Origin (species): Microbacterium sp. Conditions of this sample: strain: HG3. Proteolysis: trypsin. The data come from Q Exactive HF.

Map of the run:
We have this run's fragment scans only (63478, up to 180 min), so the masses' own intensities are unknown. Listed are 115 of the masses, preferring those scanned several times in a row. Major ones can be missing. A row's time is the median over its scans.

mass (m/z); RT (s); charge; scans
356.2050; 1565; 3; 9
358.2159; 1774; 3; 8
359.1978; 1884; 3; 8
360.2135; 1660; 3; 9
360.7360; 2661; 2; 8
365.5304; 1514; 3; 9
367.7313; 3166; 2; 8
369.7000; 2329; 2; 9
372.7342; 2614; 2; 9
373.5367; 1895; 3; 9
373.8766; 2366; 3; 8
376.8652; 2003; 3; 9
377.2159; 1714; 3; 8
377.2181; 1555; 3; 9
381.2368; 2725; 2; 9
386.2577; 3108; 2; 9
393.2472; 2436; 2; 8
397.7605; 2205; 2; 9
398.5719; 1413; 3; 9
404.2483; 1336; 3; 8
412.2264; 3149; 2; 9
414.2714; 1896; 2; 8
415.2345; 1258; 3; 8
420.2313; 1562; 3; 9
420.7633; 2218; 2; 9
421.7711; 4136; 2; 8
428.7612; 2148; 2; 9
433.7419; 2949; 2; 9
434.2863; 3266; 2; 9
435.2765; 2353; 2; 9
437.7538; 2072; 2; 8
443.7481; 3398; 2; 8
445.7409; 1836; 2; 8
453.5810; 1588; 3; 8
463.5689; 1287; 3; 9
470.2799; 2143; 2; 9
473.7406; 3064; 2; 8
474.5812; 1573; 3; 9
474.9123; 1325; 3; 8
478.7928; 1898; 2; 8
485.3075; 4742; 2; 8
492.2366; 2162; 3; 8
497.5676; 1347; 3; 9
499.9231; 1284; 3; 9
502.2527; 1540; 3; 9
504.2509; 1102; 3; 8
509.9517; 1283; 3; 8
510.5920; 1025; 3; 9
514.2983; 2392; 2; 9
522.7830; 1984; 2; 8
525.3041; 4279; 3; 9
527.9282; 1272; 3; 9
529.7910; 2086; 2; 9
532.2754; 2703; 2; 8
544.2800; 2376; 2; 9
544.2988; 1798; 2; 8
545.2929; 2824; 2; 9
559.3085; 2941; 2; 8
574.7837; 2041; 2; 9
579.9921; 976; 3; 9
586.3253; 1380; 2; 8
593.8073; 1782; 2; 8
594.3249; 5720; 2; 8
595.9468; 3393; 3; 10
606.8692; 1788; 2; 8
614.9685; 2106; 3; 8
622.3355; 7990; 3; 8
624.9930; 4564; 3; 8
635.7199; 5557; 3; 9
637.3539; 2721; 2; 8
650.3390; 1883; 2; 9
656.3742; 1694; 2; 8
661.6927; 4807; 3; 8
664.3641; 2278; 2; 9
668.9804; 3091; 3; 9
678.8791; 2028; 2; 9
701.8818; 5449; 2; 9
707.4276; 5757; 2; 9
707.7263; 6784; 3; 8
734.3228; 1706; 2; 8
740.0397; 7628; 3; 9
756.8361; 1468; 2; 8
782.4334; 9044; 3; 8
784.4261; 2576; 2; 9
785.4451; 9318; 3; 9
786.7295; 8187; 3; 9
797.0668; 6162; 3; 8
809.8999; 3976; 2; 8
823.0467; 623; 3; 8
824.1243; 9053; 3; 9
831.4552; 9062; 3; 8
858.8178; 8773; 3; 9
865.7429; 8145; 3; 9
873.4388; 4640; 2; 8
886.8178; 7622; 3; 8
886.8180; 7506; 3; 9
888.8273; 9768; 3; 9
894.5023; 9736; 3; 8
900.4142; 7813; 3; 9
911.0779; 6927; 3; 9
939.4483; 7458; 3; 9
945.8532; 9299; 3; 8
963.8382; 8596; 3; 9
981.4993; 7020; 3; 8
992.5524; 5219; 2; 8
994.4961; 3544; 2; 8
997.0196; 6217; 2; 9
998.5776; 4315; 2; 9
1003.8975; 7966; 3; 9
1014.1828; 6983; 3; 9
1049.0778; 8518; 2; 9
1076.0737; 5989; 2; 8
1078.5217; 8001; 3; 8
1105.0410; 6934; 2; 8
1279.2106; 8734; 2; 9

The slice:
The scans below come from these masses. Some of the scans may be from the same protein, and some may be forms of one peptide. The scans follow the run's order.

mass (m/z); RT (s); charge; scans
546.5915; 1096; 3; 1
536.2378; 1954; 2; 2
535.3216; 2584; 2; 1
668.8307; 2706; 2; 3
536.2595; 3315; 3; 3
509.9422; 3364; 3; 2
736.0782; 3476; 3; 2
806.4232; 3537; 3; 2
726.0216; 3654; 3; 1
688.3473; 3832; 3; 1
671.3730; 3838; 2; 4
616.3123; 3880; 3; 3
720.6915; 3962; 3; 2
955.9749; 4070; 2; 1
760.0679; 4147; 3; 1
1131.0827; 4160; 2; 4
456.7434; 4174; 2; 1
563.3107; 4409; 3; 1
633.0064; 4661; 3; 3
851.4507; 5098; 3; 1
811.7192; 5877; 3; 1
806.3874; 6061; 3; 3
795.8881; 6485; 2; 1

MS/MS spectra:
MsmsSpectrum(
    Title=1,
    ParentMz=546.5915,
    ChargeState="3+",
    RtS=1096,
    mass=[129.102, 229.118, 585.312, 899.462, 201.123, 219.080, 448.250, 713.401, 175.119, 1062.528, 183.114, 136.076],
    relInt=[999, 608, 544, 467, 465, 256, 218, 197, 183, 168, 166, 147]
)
Sequence: IDMSEYGEKHSVSR [99%]
Protein: AAA domain-containing protein (F6W70_00990, A0AAD3ZYJ2, Microbacterium maritypicum)
Identified fragments: y1 (175.12), y4 (448.25), y5 (585.31), y6 (713.40), y8 (899.46), y9 (1062.53), b2 (229.12), a2 (201.12), int MS (219.08), Y immonium (136.08)

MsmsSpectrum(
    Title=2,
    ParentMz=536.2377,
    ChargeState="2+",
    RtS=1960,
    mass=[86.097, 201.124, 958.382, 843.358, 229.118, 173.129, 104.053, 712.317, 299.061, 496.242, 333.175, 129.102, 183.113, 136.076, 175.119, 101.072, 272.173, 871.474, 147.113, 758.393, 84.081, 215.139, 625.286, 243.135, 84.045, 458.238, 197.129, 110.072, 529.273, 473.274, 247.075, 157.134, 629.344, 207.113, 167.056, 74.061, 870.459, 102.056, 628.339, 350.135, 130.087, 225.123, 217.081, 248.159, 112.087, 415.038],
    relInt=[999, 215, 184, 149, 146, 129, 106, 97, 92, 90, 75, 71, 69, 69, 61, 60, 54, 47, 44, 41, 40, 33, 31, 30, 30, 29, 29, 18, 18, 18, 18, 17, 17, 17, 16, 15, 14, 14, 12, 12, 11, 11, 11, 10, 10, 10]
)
Relative to scan 1, the neutral mass is about 566.29 Da lighter. The peaks in common include that scan's b2. Moved by the same mass: that scan's y6 to 147.11 (y1 here), y8 to 333.18 (y3 here), y9 to 496.24 (y4 here).
Sequence: IDMSEYGEK [99%]
Protein: AAA domain-containing protein (F6W70_00990, A0AAD3ZYJ2, Microbacterium maritypicum)
Identified fragments: y1 (147.11), y3 (333.18), y4 (496.24), y5 (625.29), y6 (712.32), y7 (843.36), y8 (958.38), b2 (229.12), y1-H2O (129.10), y1-NH3 (130.09), a2 (201.12), int SE (217.08), int DM (247.08), int EYG (350.14), E-H2O immonium (84.05), K-NH3 immonium (84.08), L/I immonium (86.10), E immonium (102.06), M immonium (104.05), Y immonium (136.08)

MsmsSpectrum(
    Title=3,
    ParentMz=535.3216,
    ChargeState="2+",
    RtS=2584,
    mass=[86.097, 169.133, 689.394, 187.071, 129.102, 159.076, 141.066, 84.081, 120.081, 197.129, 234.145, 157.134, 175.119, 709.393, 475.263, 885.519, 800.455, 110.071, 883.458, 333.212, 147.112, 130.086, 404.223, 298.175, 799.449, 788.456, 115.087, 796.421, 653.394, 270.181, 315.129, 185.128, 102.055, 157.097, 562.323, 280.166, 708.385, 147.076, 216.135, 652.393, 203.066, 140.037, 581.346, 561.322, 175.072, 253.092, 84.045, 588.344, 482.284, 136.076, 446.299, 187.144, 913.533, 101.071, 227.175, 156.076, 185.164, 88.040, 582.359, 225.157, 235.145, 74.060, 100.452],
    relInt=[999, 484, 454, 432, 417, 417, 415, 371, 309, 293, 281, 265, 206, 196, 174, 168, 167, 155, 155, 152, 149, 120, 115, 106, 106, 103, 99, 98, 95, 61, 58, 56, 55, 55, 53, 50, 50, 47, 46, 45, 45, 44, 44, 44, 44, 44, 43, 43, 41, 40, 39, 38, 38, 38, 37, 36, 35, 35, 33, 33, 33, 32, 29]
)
Sequence: AIPVTIAGATR [99%]
Identified fragments: y1 (175.12), y4 (404.22), y5 (475.26), y6 (588.34), y7 (689.39), y8 (788.46), y9 (885.52), b2 (185.13), a2 (157.13), int PVT-H2O (280.17), int PVT (298.18), T immonium (74.06), L/I immonium (86.10)

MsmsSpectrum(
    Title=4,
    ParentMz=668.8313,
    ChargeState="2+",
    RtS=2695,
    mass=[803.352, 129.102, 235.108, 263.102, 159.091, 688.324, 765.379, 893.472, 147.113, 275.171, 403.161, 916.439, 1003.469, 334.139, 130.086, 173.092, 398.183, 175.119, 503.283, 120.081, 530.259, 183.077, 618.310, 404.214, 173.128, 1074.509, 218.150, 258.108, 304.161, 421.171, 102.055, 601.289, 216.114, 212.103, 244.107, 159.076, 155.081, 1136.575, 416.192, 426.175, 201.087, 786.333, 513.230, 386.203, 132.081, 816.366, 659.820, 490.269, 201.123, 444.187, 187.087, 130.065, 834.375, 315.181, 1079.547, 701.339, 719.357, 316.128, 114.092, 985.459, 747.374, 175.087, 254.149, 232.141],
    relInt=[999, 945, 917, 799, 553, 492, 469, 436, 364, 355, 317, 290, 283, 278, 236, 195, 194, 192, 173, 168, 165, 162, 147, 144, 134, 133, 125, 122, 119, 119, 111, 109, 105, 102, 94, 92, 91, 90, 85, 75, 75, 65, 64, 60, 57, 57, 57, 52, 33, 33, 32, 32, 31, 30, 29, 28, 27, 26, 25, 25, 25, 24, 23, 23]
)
Sequence: EAGWKFDVEGAK [99%]
Identified fragments: y1 (147.11), y2 (218.15), y3 (275.17), y4 (404.21), y5 (503.28), y6 (618.31), y7 (765.38), y8 (893.47), y9 (1079.55), y10 (1136.58), b2 (201.09), b3 (258.11), b4 (444.19), b6 (719.36), b7 (834.38), y1-H2O (129.10), y1-NH3 (130.09), y2-NH3 (201.12), y4-H2O (386.20), y6-NH3 (601.29), y7-H2O (747.37), b2-H2O (183.08), b4-H2O (426.18), b6-H2O (701.34), b7-H2O (816.37), a1 (102.06), a2 (173.09), a4 (416.19), precursor-H2O(2+) (659.82), int KFDV (490.27), F immonium (120.08), W immonium (159.09)
Apparently also in the isolation window: DFASIDSAPEER, charge 2, m/z 668.80; its peaks: y1 (175.12), b2 (263.10), y2 (304.16), b3 (334.14), b4 (421.17), y4 (530.26), y6 (688.32), y7 (803.35), y8 (916.44), y9 (1003.47), y10 (1074.51)

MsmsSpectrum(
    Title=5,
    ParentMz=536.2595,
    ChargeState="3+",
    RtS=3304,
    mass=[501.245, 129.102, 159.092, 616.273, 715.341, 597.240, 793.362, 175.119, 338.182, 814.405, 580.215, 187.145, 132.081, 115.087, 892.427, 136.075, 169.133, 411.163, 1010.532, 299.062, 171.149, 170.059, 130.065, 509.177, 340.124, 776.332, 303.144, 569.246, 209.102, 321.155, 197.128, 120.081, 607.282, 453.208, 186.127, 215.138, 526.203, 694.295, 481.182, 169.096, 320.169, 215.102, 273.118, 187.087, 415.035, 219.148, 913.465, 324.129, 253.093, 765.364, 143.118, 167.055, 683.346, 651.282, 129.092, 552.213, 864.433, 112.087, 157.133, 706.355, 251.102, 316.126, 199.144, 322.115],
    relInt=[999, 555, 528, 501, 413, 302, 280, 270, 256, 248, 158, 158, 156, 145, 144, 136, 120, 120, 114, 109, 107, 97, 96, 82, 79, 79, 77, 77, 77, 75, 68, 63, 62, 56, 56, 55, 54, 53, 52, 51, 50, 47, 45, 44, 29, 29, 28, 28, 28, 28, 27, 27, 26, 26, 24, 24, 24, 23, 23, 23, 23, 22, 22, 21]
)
Sequence: WSDHAPVVVDYRY [99%]
Protein: Exodeoxyribonuclease III (F6W70_15105, A0AAD3ZYR8, Microbacterium maritypicum)
Identified fragments: y2 (338.18), y3 (501.25), y4 (616.27), y5 (715.34), y6 (814.41), y7 (913.47), y8 (1010.53), b4 (526.20), b5 (597.24), b6 (694.30), b7 (793.36), b8 (892.43), y2-H2O (320.17), y2-NH3 (321.16), a5 (569.25), a7 (765.36), a8 (864.43), int AP (169.10), int PV-CO (169.13), int VV-CO (171.15), int PV (197.13), int VV (199.14), int HA (209.10), int VD (215.10), int DH (253.09), int SDH-H2O (322.12), int DHA (324.13), int SDH (340.12), int SDHA (411.16), R-NH3 immonium (112.09), Y immonium (136.08), W immonium (159.09)

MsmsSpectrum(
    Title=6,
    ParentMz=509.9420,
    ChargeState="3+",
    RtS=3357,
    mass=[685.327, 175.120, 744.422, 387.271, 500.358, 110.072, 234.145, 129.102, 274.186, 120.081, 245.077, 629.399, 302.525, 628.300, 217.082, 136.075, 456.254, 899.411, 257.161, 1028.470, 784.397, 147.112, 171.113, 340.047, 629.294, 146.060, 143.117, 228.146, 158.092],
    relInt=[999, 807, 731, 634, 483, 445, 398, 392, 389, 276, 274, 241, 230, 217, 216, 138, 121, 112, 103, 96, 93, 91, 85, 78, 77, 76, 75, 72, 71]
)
Sequence: ARLDGDGVDELIVR [99%]
Protein: Membrane protein (MLI01_15050, A0A4Y4B865, Microbacterium maritypicum)
Identified fragments: y1 (175.12), y2 (274.19), y3 (387.27), y4 (500.36), y5 (629.40), y6 (744.42), b2 (228.15), b4 (456.25), b6 (628.30), b7 (685.33), b8 (784.40), b9 (899.41), b10 (1028.47), y1-NH3 (158.09), y2-NH3 (257.16), int DE-CO (217.08), int DE (245.08)

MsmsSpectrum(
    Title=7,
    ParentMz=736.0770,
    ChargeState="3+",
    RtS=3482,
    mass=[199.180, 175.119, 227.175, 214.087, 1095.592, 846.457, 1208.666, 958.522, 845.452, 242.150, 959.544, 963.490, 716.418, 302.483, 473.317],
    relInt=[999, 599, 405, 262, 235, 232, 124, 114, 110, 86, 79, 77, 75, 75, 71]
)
Sequence: LLQGESEKLLHLENELGKR [90%]
Protein: AAA domain-containing protein (F6W70_00990, A0AAD3ZYJ2, Microbacterium maritypicum)
Identified fragments: y1 (175.12), y4 (473.32), y6 (716.42), y7 (845.45), y8 (958.52), y9 (1095.59), y10 (1208.67), b2 (227.18), a2 (199.18), int LQ (242.15)

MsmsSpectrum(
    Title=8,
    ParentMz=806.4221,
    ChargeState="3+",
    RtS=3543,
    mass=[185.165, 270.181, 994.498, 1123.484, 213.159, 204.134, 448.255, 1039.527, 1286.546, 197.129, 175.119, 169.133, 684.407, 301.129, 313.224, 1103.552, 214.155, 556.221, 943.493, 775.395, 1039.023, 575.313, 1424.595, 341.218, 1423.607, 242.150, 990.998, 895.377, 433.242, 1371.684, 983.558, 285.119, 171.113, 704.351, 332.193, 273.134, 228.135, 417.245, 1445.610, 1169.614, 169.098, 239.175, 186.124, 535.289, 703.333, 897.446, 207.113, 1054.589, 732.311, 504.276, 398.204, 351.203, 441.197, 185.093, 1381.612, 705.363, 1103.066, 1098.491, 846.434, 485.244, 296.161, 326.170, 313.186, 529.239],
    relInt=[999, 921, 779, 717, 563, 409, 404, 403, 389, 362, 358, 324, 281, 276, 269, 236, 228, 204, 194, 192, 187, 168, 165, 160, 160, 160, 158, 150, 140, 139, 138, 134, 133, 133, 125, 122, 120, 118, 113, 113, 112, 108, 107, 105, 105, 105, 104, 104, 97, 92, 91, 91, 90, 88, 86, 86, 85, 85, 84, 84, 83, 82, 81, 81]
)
Sequence: LVGAPPGYVGYEQGGQLTEAVRR [60%]
Protein: AAA domain-containing protein (F6W70_00990, A0AAD3ZYJ2, Microbacterium maritypicum), if the peptide is right
Identified fragments: y1 (175.12), y19(2+) (1039.02), b2 (213.16), b3 (270.18), b4 (341.22), y10-NH3(2+) (535.29), a2 (185.17), a4 (313.22), int VGA (228.14), y19(2+) 13C (1039.53)
Apparently also in the isolation window: IGTGSPVFTIAEM(ox)SGNHNGDLER, charge 3, m/z 806.71; its peaks: b2 (171.11), y3 (417.25), y6 (703.33), y10 (1098.49), y13 (1445.61)

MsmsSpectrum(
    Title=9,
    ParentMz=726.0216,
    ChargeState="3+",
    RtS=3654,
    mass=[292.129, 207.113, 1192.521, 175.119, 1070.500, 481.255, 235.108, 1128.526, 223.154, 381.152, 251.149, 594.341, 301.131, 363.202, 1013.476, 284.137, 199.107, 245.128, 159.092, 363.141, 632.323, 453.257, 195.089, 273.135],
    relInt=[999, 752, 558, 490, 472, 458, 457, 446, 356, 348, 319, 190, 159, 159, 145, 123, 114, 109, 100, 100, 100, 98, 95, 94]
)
Sequence: SFGVPFVHIPSGDKAAM(ox)EDR [60%]
Identified fragments: y1 (175.12), y11 (1192.52), b2 (235.11), b3 (292.13), y11-CH4SO (1128.53), a2 (207.11), int HI-CO (223.15), int PF (245.13), int HI (251.15), int PFVH (481.26), int PFVHI (594.34)

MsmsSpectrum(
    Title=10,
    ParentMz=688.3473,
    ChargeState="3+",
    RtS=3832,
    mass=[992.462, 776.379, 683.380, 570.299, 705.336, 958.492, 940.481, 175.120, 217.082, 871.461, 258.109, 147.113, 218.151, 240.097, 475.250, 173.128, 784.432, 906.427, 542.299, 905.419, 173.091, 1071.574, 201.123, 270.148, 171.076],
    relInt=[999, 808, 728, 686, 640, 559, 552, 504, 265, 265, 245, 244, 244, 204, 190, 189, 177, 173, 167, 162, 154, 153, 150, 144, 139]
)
Sequence: DRLNALTSSLSEATEQEAK [99%]
Identified fragments: y1 (147.11), y2 (218.15), y4 (475.25), y6 (705.34), y7 (776.38), y8 (905.42), y9 (992.46), b5 (570.30), b6 (683.38), b7 (784.43), b8 (871.46), b9 (958.49), b10 (1071.57), y2-NH3 (201.12), b9-H2O (940.48), int AT (173.09), int SE (217.08), int EQ-H2O (240.10), int EQ (258.11), y8 13C (906.43)

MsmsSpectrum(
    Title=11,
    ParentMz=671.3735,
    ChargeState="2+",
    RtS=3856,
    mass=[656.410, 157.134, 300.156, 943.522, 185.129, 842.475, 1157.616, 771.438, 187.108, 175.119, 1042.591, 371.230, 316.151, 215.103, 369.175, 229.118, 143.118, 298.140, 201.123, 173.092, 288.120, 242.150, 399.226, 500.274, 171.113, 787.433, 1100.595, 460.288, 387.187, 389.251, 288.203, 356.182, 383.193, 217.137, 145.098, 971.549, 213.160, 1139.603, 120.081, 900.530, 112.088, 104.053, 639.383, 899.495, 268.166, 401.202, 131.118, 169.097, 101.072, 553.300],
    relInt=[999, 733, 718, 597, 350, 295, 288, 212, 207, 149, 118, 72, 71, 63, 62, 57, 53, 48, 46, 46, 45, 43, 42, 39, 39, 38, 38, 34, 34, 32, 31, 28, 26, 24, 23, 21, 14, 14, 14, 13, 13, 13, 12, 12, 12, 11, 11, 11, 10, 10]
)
Sequence: AIDVTADPVATLR [99%]
Identified fragments: y1 (175.12), y2 (288.20), y3 (389.25), y4 (460.29), y6 (656.41), y7 (771.44), y8 (842.48), y9 (943.52), y10 (1042.59), y11 (1157.62), b2 (185.13), b3 (300.16), b4 (399.23), b5 (500.27), y6-NH3 (639.38), y11-H2O (1139.60), b6-H2O (553.30), a2 (157.13), a4 (371.23), int VA-CO (143.12), int TA-CO (145.10), int VA (171.11), int TA (173.09), int DV-CO (187.11), int VT (201.12), int DV (215.10), int ID (229.12), int PVA (268.17), int TAD (288.12), int DVT-H2O (298.14), int DVT (316.15), int ADPV (383.19), int DVTA (387.19), R-NH3 immonium (112.09)

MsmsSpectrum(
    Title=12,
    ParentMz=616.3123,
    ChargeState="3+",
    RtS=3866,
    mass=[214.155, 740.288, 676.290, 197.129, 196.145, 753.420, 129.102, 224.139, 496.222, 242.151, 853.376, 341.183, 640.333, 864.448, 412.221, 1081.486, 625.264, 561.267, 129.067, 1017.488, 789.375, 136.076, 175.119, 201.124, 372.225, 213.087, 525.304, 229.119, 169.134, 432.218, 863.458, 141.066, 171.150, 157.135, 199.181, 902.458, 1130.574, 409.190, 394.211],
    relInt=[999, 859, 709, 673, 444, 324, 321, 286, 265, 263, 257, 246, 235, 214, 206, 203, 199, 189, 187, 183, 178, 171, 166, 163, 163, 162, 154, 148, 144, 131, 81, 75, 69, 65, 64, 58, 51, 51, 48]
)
Sequence: QLPDKAIDLIDESM(ox)SR [99%]
Protein: AAA domain-containing protein (F6W70_00990, A0AAD3ZYJ2, Microbacterium maritypicum)
Identified fragments: y1 (175.12), y3 (409.19), y4 (496.22), y5 (625.26), y6 (740.29), y7 (853.38), y9 (1081.49), b2 (242.15), y5-CH4SO (561.27), y6-CH4SO (676.29), y7-CH4SO (789.38), y8-CH4SO (902.46), y9-CH4SO (1017.49), y10-CH4SO (1130.57), b2-H2O (224.14), b8-H2O (863.46), b8-NH3 (864.45), a2 (214.16), int ID-CO (201.12), int PD (213.09), int ID (229.12), int PDK (341.18), int PDKA (412.22), int PDKAI (525.30), int PDKAID (640.33)

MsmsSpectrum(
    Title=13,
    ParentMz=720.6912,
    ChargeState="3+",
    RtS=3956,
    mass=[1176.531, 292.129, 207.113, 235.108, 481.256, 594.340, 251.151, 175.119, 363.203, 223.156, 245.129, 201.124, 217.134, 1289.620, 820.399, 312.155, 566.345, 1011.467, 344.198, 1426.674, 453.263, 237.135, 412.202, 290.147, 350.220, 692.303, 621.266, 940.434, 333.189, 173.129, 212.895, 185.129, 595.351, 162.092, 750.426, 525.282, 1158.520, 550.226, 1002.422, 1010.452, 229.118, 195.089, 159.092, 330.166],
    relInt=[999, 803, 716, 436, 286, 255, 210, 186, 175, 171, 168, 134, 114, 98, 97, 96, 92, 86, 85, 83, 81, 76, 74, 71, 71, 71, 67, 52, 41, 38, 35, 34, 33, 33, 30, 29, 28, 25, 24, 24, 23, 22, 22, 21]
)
Sequence: SFGVPFVHIPSGDKAAMEDR [99%]
Identified fragments: y1 (175.12), y2 (290.15), y4 (550.23), y5 (621.27), y6 (692.30), y7 (820.40), y11 (1176.53), y12 (1289.62), y13 (1426.67), b2 (235.11), b3 (292.13), y11-H2O (1158.52), a2 (207.11), int PF-CO (217.13), int HI-CO (223.16), int VH (237.14), int PF (245.13), int HI (251.15), int VPF (344.20), int VHI (350.22), int PFVH (481.26), int PFVHI (594.34)

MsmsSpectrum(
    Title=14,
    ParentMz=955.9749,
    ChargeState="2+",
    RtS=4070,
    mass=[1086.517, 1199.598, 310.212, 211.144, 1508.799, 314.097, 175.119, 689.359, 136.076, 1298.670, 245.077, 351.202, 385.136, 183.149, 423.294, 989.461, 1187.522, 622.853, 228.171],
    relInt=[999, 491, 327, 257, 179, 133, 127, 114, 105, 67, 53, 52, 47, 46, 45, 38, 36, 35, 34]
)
Sequence: DESAPLVLPANDGTENIR [90%]
Identified fragments: y1 (175.12), y6 (689.36), y9 (989.46), y10 (1086.52), y11 (1199.60), y12 (1298.67), y14 (1508.80), b2 (245.08), b3-H2O (314.10), b4-H2O (385.14), int PL-CO (183.15), int PL (211.14), int PLV (310.21), int PLVL (423.29)

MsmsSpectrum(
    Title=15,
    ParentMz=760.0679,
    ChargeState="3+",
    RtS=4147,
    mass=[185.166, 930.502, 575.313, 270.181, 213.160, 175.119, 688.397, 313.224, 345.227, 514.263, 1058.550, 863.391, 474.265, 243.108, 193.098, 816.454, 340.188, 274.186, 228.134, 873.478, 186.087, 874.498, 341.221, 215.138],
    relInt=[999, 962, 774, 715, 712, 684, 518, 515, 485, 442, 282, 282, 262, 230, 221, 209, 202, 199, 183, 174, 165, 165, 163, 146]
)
Sequence: LVGAPPGYIGYEQGGQLTEAVR with an M+3 precursor [99%]
Protein: a variant or close relative of AAA domain-containing protein (F6W70_00990, A0AAD3ZYJ2, Microbacterium maritypicum)
Identified fragments: y1 (175.12), y2 (274.19), y3 (345.23), y4 (474.27), y5 (575.31), y6 (688.40), y7 (816.45), y8 (873.48), y9 (930.50), y10 (1058.55), b2 (213.16), b3 (270.18), b4 (341.22), a2 (185.17), a4 (313.22), int QG (186.09), int LT (215.14), int VGA (228.13), int QGG (243.11)

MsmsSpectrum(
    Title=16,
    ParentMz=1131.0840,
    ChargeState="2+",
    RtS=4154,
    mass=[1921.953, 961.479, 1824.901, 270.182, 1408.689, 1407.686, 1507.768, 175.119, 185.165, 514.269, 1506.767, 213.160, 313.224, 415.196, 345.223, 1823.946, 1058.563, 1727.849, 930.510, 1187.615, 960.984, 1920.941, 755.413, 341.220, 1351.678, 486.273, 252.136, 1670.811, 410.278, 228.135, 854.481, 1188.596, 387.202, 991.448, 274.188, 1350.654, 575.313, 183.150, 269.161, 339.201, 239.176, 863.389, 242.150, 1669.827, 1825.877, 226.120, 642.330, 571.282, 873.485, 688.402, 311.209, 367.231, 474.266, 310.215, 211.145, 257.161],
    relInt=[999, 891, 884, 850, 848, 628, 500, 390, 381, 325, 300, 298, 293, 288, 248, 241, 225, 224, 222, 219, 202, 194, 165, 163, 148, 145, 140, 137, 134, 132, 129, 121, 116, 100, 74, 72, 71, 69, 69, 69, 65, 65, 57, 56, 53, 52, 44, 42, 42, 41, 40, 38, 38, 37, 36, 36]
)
Sequence: LVGAPPGYVGYEQGGQLTEAVR [99%]
Protein: AAA domain-containing protein (F6W70_00990, A0AAD3ZYJ2, Microbacterium maritypicum)
Identified fragments: y1 (175.12), y2 (274.19), y3 (345.22), y4 (474.27), y5 (575.31), y6 (688.40), y8 (873.49), y9 (930.51), y10 (1058.56), y11 (1187.62), y12 (1350.65), y13 (1407.69), y14 (1506.77), y15 (1669.83), y18 (1920.94), y18(2+) (960.98), b2 (213.16), b3 (270.18), b4 (341.22), b8 (755.41), b9 (854.48), y2-NH3 (257.16), a2 (185.17), a4 (313.22), int GAP (226.12), int VGA (228.14), int QL (242.15), int PPG (252.14), int PPGY (415.20), int PPGYV (514.27), y13 13C (1408.69), y14 13C (1507.77)

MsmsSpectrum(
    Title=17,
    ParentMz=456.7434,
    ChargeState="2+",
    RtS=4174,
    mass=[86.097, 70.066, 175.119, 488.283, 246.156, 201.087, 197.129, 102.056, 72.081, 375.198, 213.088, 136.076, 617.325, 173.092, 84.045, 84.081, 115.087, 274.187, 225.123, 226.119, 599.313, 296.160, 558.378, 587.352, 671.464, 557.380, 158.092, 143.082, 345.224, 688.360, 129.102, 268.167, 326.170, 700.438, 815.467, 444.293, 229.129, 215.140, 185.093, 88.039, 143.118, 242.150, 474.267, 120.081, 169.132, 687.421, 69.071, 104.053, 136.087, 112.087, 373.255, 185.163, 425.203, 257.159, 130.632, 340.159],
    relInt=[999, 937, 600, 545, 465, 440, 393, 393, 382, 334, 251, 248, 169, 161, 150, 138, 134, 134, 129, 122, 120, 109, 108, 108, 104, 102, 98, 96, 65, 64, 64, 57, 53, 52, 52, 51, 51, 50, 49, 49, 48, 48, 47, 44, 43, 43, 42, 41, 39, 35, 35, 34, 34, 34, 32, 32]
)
Sequence: (pyro)-QLAELEAR [99%]
Protein: AAA domain-containing protein (F6W70_00990, A0AAD3ZYJ2, Microbacterium maritypicum)
Identified fragments: y1 (175.12), y2 (246.16), y3 (375.20), y4 (488.28), y5 (617.33), y6 (688.36), b2 (225.12), b3 (296.16), b4 (425.20), y1-NH3 (158.09), y2-NH3 (229.13), y5-H2O (599.31), a1 (84.05), a2 (197.13), a3 (268.17), int AE-CO (173.09), int AE (201.09), L/I immonium (86.10), E immonium (102.06), R-NH3 immonium (112.09)

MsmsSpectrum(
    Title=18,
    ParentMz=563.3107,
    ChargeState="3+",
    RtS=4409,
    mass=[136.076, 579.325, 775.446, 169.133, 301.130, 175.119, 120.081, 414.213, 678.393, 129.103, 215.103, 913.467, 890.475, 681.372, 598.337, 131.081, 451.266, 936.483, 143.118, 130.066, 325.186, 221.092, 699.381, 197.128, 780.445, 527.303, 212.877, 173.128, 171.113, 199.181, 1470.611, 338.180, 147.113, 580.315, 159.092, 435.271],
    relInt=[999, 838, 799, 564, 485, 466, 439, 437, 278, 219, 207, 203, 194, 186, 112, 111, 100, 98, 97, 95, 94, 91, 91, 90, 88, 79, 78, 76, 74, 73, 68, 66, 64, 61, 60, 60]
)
Sequence: YHLLATVDPVQLYR [99%]
Protein: Membrane fusion protein biotin-lipoyl like domain-containing protein (PWF71_10635, A0AAJ5V940, Microbacterium maritypicum)
Identified fragments: y1 (175.12), y2 (338.18), y3 (451.27), y4 (579.33), y5 (678.39), y6 (775.45), y7 (890.48), b2 (301.13), b3 (414.21), b4 (527.30), b5 (598.34), b6 (699.38), b8 (913.47), b6-H2O (681.37), b7-H2O (780.45), int PV-CO (169.13), int PV (197.13), int VD (215.10), int PVQ (325.19), int HLLA (435.27), Y immonium (136.08)

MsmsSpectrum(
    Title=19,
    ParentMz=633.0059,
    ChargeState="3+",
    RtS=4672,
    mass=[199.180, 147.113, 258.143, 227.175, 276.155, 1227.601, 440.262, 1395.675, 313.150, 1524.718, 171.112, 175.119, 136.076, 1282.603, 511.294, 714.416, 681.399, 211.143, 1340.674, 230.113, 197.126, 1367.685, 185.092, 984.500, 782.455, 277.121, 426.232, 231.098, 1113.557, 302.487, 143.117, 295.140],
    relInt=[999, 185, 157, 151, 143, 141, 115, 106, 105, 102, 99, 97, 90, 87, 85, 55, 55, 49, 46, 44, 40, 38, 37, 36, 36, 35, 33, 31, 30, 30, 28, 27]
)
Sequence: LIGATTLNEYREFIEK [90%]
Protein: AAA domain-containing protein (F6W70_00990, A0AAD3ZYJ2, Microbacterium maritypicum)
Identified fragments: y1 (147.11), y2 (276.16), y7 (984.50), y8 (1113.56), y9 (1227.60), y10 (1340.67), b2 (227.18), y2-H2O (258.14), a2 (199.18), int IG-CO (143.12), int IG (171.11), int GAT (230.11), Y immonium (136.08)

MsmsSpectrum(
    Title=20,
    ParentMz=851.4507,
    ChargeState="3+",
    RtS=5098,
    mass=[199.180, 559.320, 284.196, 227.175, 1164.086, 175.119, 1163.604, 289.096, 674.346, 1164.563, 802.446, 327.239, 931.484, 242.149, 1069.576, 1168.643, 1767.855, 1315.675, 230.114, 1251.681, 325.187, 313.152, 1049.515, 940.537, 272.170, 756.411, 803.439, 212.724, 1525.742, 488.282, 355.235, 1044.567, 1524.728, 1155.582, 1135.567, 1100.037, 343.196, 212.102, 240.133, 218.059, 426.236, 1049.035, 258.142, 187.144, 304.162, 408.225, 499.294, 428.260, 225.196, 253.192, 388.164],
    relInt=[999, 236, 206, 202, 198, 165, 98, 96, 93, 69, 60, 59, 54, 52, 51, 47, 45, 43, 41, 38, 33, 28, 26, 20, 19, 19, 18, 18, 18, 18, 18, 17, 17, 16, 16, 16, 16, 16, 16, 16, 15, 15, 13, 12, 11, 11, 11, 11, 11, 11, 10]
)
Relative to scan 19, the neutral mass is about 655.33 Da heavier. Shared peaks include scan 19's b2. Shifted by that mass: scan 19's y1 to 802.45 (y7 here), y2 to 931.48 (y8 here).
Sequence: LIGATTLNEYREFIEKDAALER [99%]
Protein: AAA domain-containing protein (F6W70_00990, A0AAD3ZYJ2, Microbacterium maritypicum)
Identified fragments: y1 (175.12), y2 (304.16), y4 (488.28), y5 (559.32), y6 (674.35), y7 (802.45), y8 (931.48), y9 (1044.57), y17(2+) (1049.04), b2 (227.18), b3 (284.20), b4 (355.24), a2 (199.18), a4 (327.24), int GAT-H2O (212.10), int GAT (230.11), int EK-H2O (240.13), int IGA (242.15), int EK (258.14), int IGAT (343.20)

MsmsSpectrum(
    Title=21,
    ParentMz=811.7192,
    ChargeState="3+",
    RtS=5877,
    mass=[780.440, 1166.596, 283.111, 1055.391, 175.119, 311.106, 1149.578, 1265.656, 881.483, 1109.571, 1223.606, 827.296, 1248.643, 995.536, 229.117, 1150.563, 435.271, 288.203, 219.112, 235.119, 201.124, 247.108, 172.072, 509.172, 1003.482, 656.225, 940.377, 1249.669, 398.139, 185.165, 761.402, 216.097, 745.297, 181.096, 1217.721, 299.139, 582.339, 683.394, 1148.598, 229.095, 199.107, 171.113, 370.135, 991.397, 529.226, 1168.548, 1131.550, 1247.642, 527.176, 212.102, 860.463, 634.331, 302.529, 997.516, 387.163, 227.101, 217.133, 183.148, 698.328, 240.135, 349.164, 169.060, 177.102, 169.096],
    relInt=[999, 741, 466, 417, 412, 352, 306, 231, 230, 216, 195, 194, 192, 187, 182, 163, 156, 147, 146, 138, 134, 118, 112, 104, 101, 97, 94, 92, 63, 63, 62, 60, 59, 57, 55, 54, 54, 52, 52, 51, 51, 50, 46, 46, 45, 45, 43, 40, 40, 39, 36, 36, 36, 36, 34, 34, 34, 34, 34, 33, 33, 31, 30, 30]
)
Sequence: M(ox)YSEEGNLDIVGNNTPTFFLR [99%]
Identified fragments: y1 (175.12), y2 (288.20), y3 (435.27), y4 (582.34), y5 (683.39), y6 (780.44), y7 (881.48), y8 (995.54), y9 (1109.57), y10 (1166.60), y11 (1265.66), b2 (311.11), b3 (398.14), b4 (527.18), b5 (656.23), b7 (827.30), b8 (940.38), b9 (1055.39), y10-H2O (1148.60), y10-NH3 (1149.58), y11-H2O (1247.64), y11-NH3 (1248.64), b2-CH4SO (247.11), b4-H2O (509.17), b9-CH4SO (991.40), a2 (283.11), int TP-CO (171.11), int GN (172.07), int TP-H2O (181.10), int TP (199.11), int LD-CO (201.12), int NT (216.10), int NN (229.10), int LD (229.12), int GNNT (387.16)

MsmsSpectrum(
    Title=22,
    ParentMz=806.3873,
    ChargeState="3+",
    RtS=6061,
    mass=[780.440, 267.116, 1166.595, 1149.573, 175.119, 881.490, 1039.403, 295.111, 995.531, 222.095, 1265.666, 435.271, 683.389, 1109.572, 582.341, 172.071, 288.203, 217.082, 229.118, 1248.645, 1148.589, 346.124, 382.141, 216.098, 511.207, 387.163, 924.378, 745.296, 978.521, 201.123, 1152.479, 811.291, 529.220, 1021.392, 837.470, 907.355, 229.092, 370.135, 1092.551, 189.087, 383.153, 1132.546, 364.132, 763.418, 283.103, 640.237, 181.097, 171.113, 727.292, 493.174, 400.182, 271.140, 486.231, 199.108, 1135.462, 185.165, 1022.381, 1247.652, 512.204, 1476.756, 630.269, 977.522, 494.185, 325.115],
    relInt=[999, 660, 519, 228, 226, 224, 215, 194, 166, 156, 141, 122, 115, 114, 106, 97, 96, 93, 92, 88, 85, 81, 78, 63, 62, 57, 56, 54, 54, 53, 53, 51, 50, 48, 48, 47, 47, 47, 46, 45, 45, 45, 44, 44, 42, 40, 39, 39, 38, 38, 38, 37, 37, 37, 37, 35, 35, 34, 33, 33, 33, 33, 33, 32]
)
Compared with scan 21, the neutral mass is about 16.00 Da lighter. Shared peaks include that scan's y4, y5, y6, y7, y8, y9, y10 and y11. Moved by the same mass: scan 21's b2 to 295.11, b3 to 382.14, b7 to 811.29, b8 to 924.38, b9 to 1039.40.
Sequence: MYSEEGNLDIVGNNTPTFFLR [99%]
Identified fragments: y1 (175.12), y2 (288.20), y3 (435.27), y4 (582.34), y5 (683.39), y6 (780.44), y7 (881.49), y8 (995.53), y9 (1109.57), y10 (1166.60), y11 (1265.67), b2 (295.11), b3 (382.14), b7 (811.29), b8 (924.38), b9 (1039.40), b10 (1152.48), y6-NH3 (763.42), y8-H2O (977.52), y9-NH3 (1092.55), y10-H2O (1148.59), y10-NH3 (1149.57), y11-H2O (1247.65), y11-NH3 (1248.65), y13-NH3 (1476.76), b3-H2O (364.13), b4-H2O (493.17), b8-NH3 (907.36), b9-H2O (1021.39), b9-NH3 (1022.38), b10-NH3 (1135.46), a2 (267.12), int TP-CO (171.11), int GN (172.07), int TP-H2O (181.10), int SE-CO (189.09), int TP (199.11), int LD-CO (201.12), int NT (216.10), int SE (217.08), int NN (229.09), int LD (229.12), int VGN (271.14), int SEE (346.12), int GNNT (387.16), int GNLD (400.18)

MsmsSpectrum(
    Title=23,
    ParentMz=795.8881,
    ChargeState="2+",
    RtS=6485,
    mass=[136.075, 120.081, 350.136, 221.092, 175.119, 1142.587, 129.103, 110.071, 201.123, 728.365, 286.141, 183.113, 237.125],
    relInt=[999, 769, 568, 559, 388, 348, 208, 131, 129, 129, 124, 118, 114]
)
Sequence: YGEVDLSVFDAFTK [90%]
Protein: Sodium:proton antiporter (NMQ05_15720, A0ACD4B587, Microbacterium maritypicum)
Identified fragments: y6 (728.37), y10 (1142.59), b2 (221.09), b3 (350.14), y1-H2O (129.10), int LS-H2O (183.11), int LS (201.12), int GEV (286.14), F immonium (120.08), Y immonium (136.08)

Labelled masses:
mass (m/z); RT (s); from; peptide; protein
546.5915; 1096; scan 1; IDMSEYGEKHSVSR; AAA domain-containing protein (A0AAD3ZYJ2)
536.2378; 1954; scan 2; IDMSEYGEK; AAA domain-containing protein (A0AAD3ZYJ2)
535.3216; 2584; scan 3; AIPVTIAGATR; -
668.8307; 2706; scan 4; EAGWKFDVEGAK; -
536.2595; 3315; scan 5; WSDHAPVVVDYRY; Exodeoxyribonuclease III (A0AAD3ZYR8)
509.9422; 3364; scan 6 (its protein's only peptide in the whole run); ARLDGDGVDELIVR; Membrane protein (A0A4Y4B865) (rests on one peptide)
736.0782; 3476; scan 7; LLQGESEKLLHLENELGKR; AAA domain-containing protein (A0AAD3ZYJ2)
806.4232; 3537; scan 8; LVGAPPGYVGYEQGGQLTEAVRR (uncertain); AAA domain-containing protein (A0AAD3ZYJ2), if the peptide is right
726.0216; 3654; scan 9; SFGVPFVHIPSGDKAAM(ox)EDR (uncertain); -
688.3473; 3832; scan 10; DRLNALTSSLSEATEQEAK; -
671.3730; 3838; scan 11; AIDVTADPVATLR; -
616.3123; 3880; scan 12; QLPDKAIDLIDESM(ox)SR; AAA domain-containing protein (A0AAD3ZYJ2)
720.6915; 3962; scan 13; SFGVPFVHIPSGDKAAMEDR; -
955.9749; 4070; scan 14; DESAPLVLPANDGTENIR; -
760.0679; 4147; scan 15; LVGAPPGYIGYEQGGQLTEAVR with an M+3 precursor; a variant or close relative of AAA domain-containing protein (A0AAD3ZYJ2)
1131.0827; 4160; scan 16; LVGAPPGYVGYEQGGQLTEAVR; AAA domain-containing protein (A0AAD3ZYJ2)
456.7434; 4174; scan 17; (pyro)-QLAELEAR; AAA domain-containing protein (A0AAD3ZYJ2)
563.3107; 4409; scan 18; YHLLATVDPVQLYR; Membrane fusion protein biotin-lipoyl like domain-containing protein (A0AAJ5V940)
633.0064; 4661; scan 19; LIGATTLNEYREFIEK; AAA domain-containing protein (A0AAD3ZYJ2)
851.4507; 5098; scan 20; LIGATTLNEYREFIEKDAALER; AAA domain-containing protein (A0AAD3ZYJ2)
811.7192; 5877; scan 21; M(ox)YSEEGNLDIVGNNTPTFFLR; -
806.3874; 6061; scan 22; MYSEEGNLDIVGNNTPTFFLR; -
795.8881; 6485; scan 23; YGEVDLSVFDAFTK; Sodium:proton antiporter (A0ACD4B587)

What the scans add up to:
- Scans 1, 2, 7, 12, 15, 16, 17, 19 and 20: 9 peptides of AAA domain-containing protein (F6W70_00990, A0AAD3ZYJ2, Microbacterium maritypicum) or of its close relatives. Scan 8 may belong here too.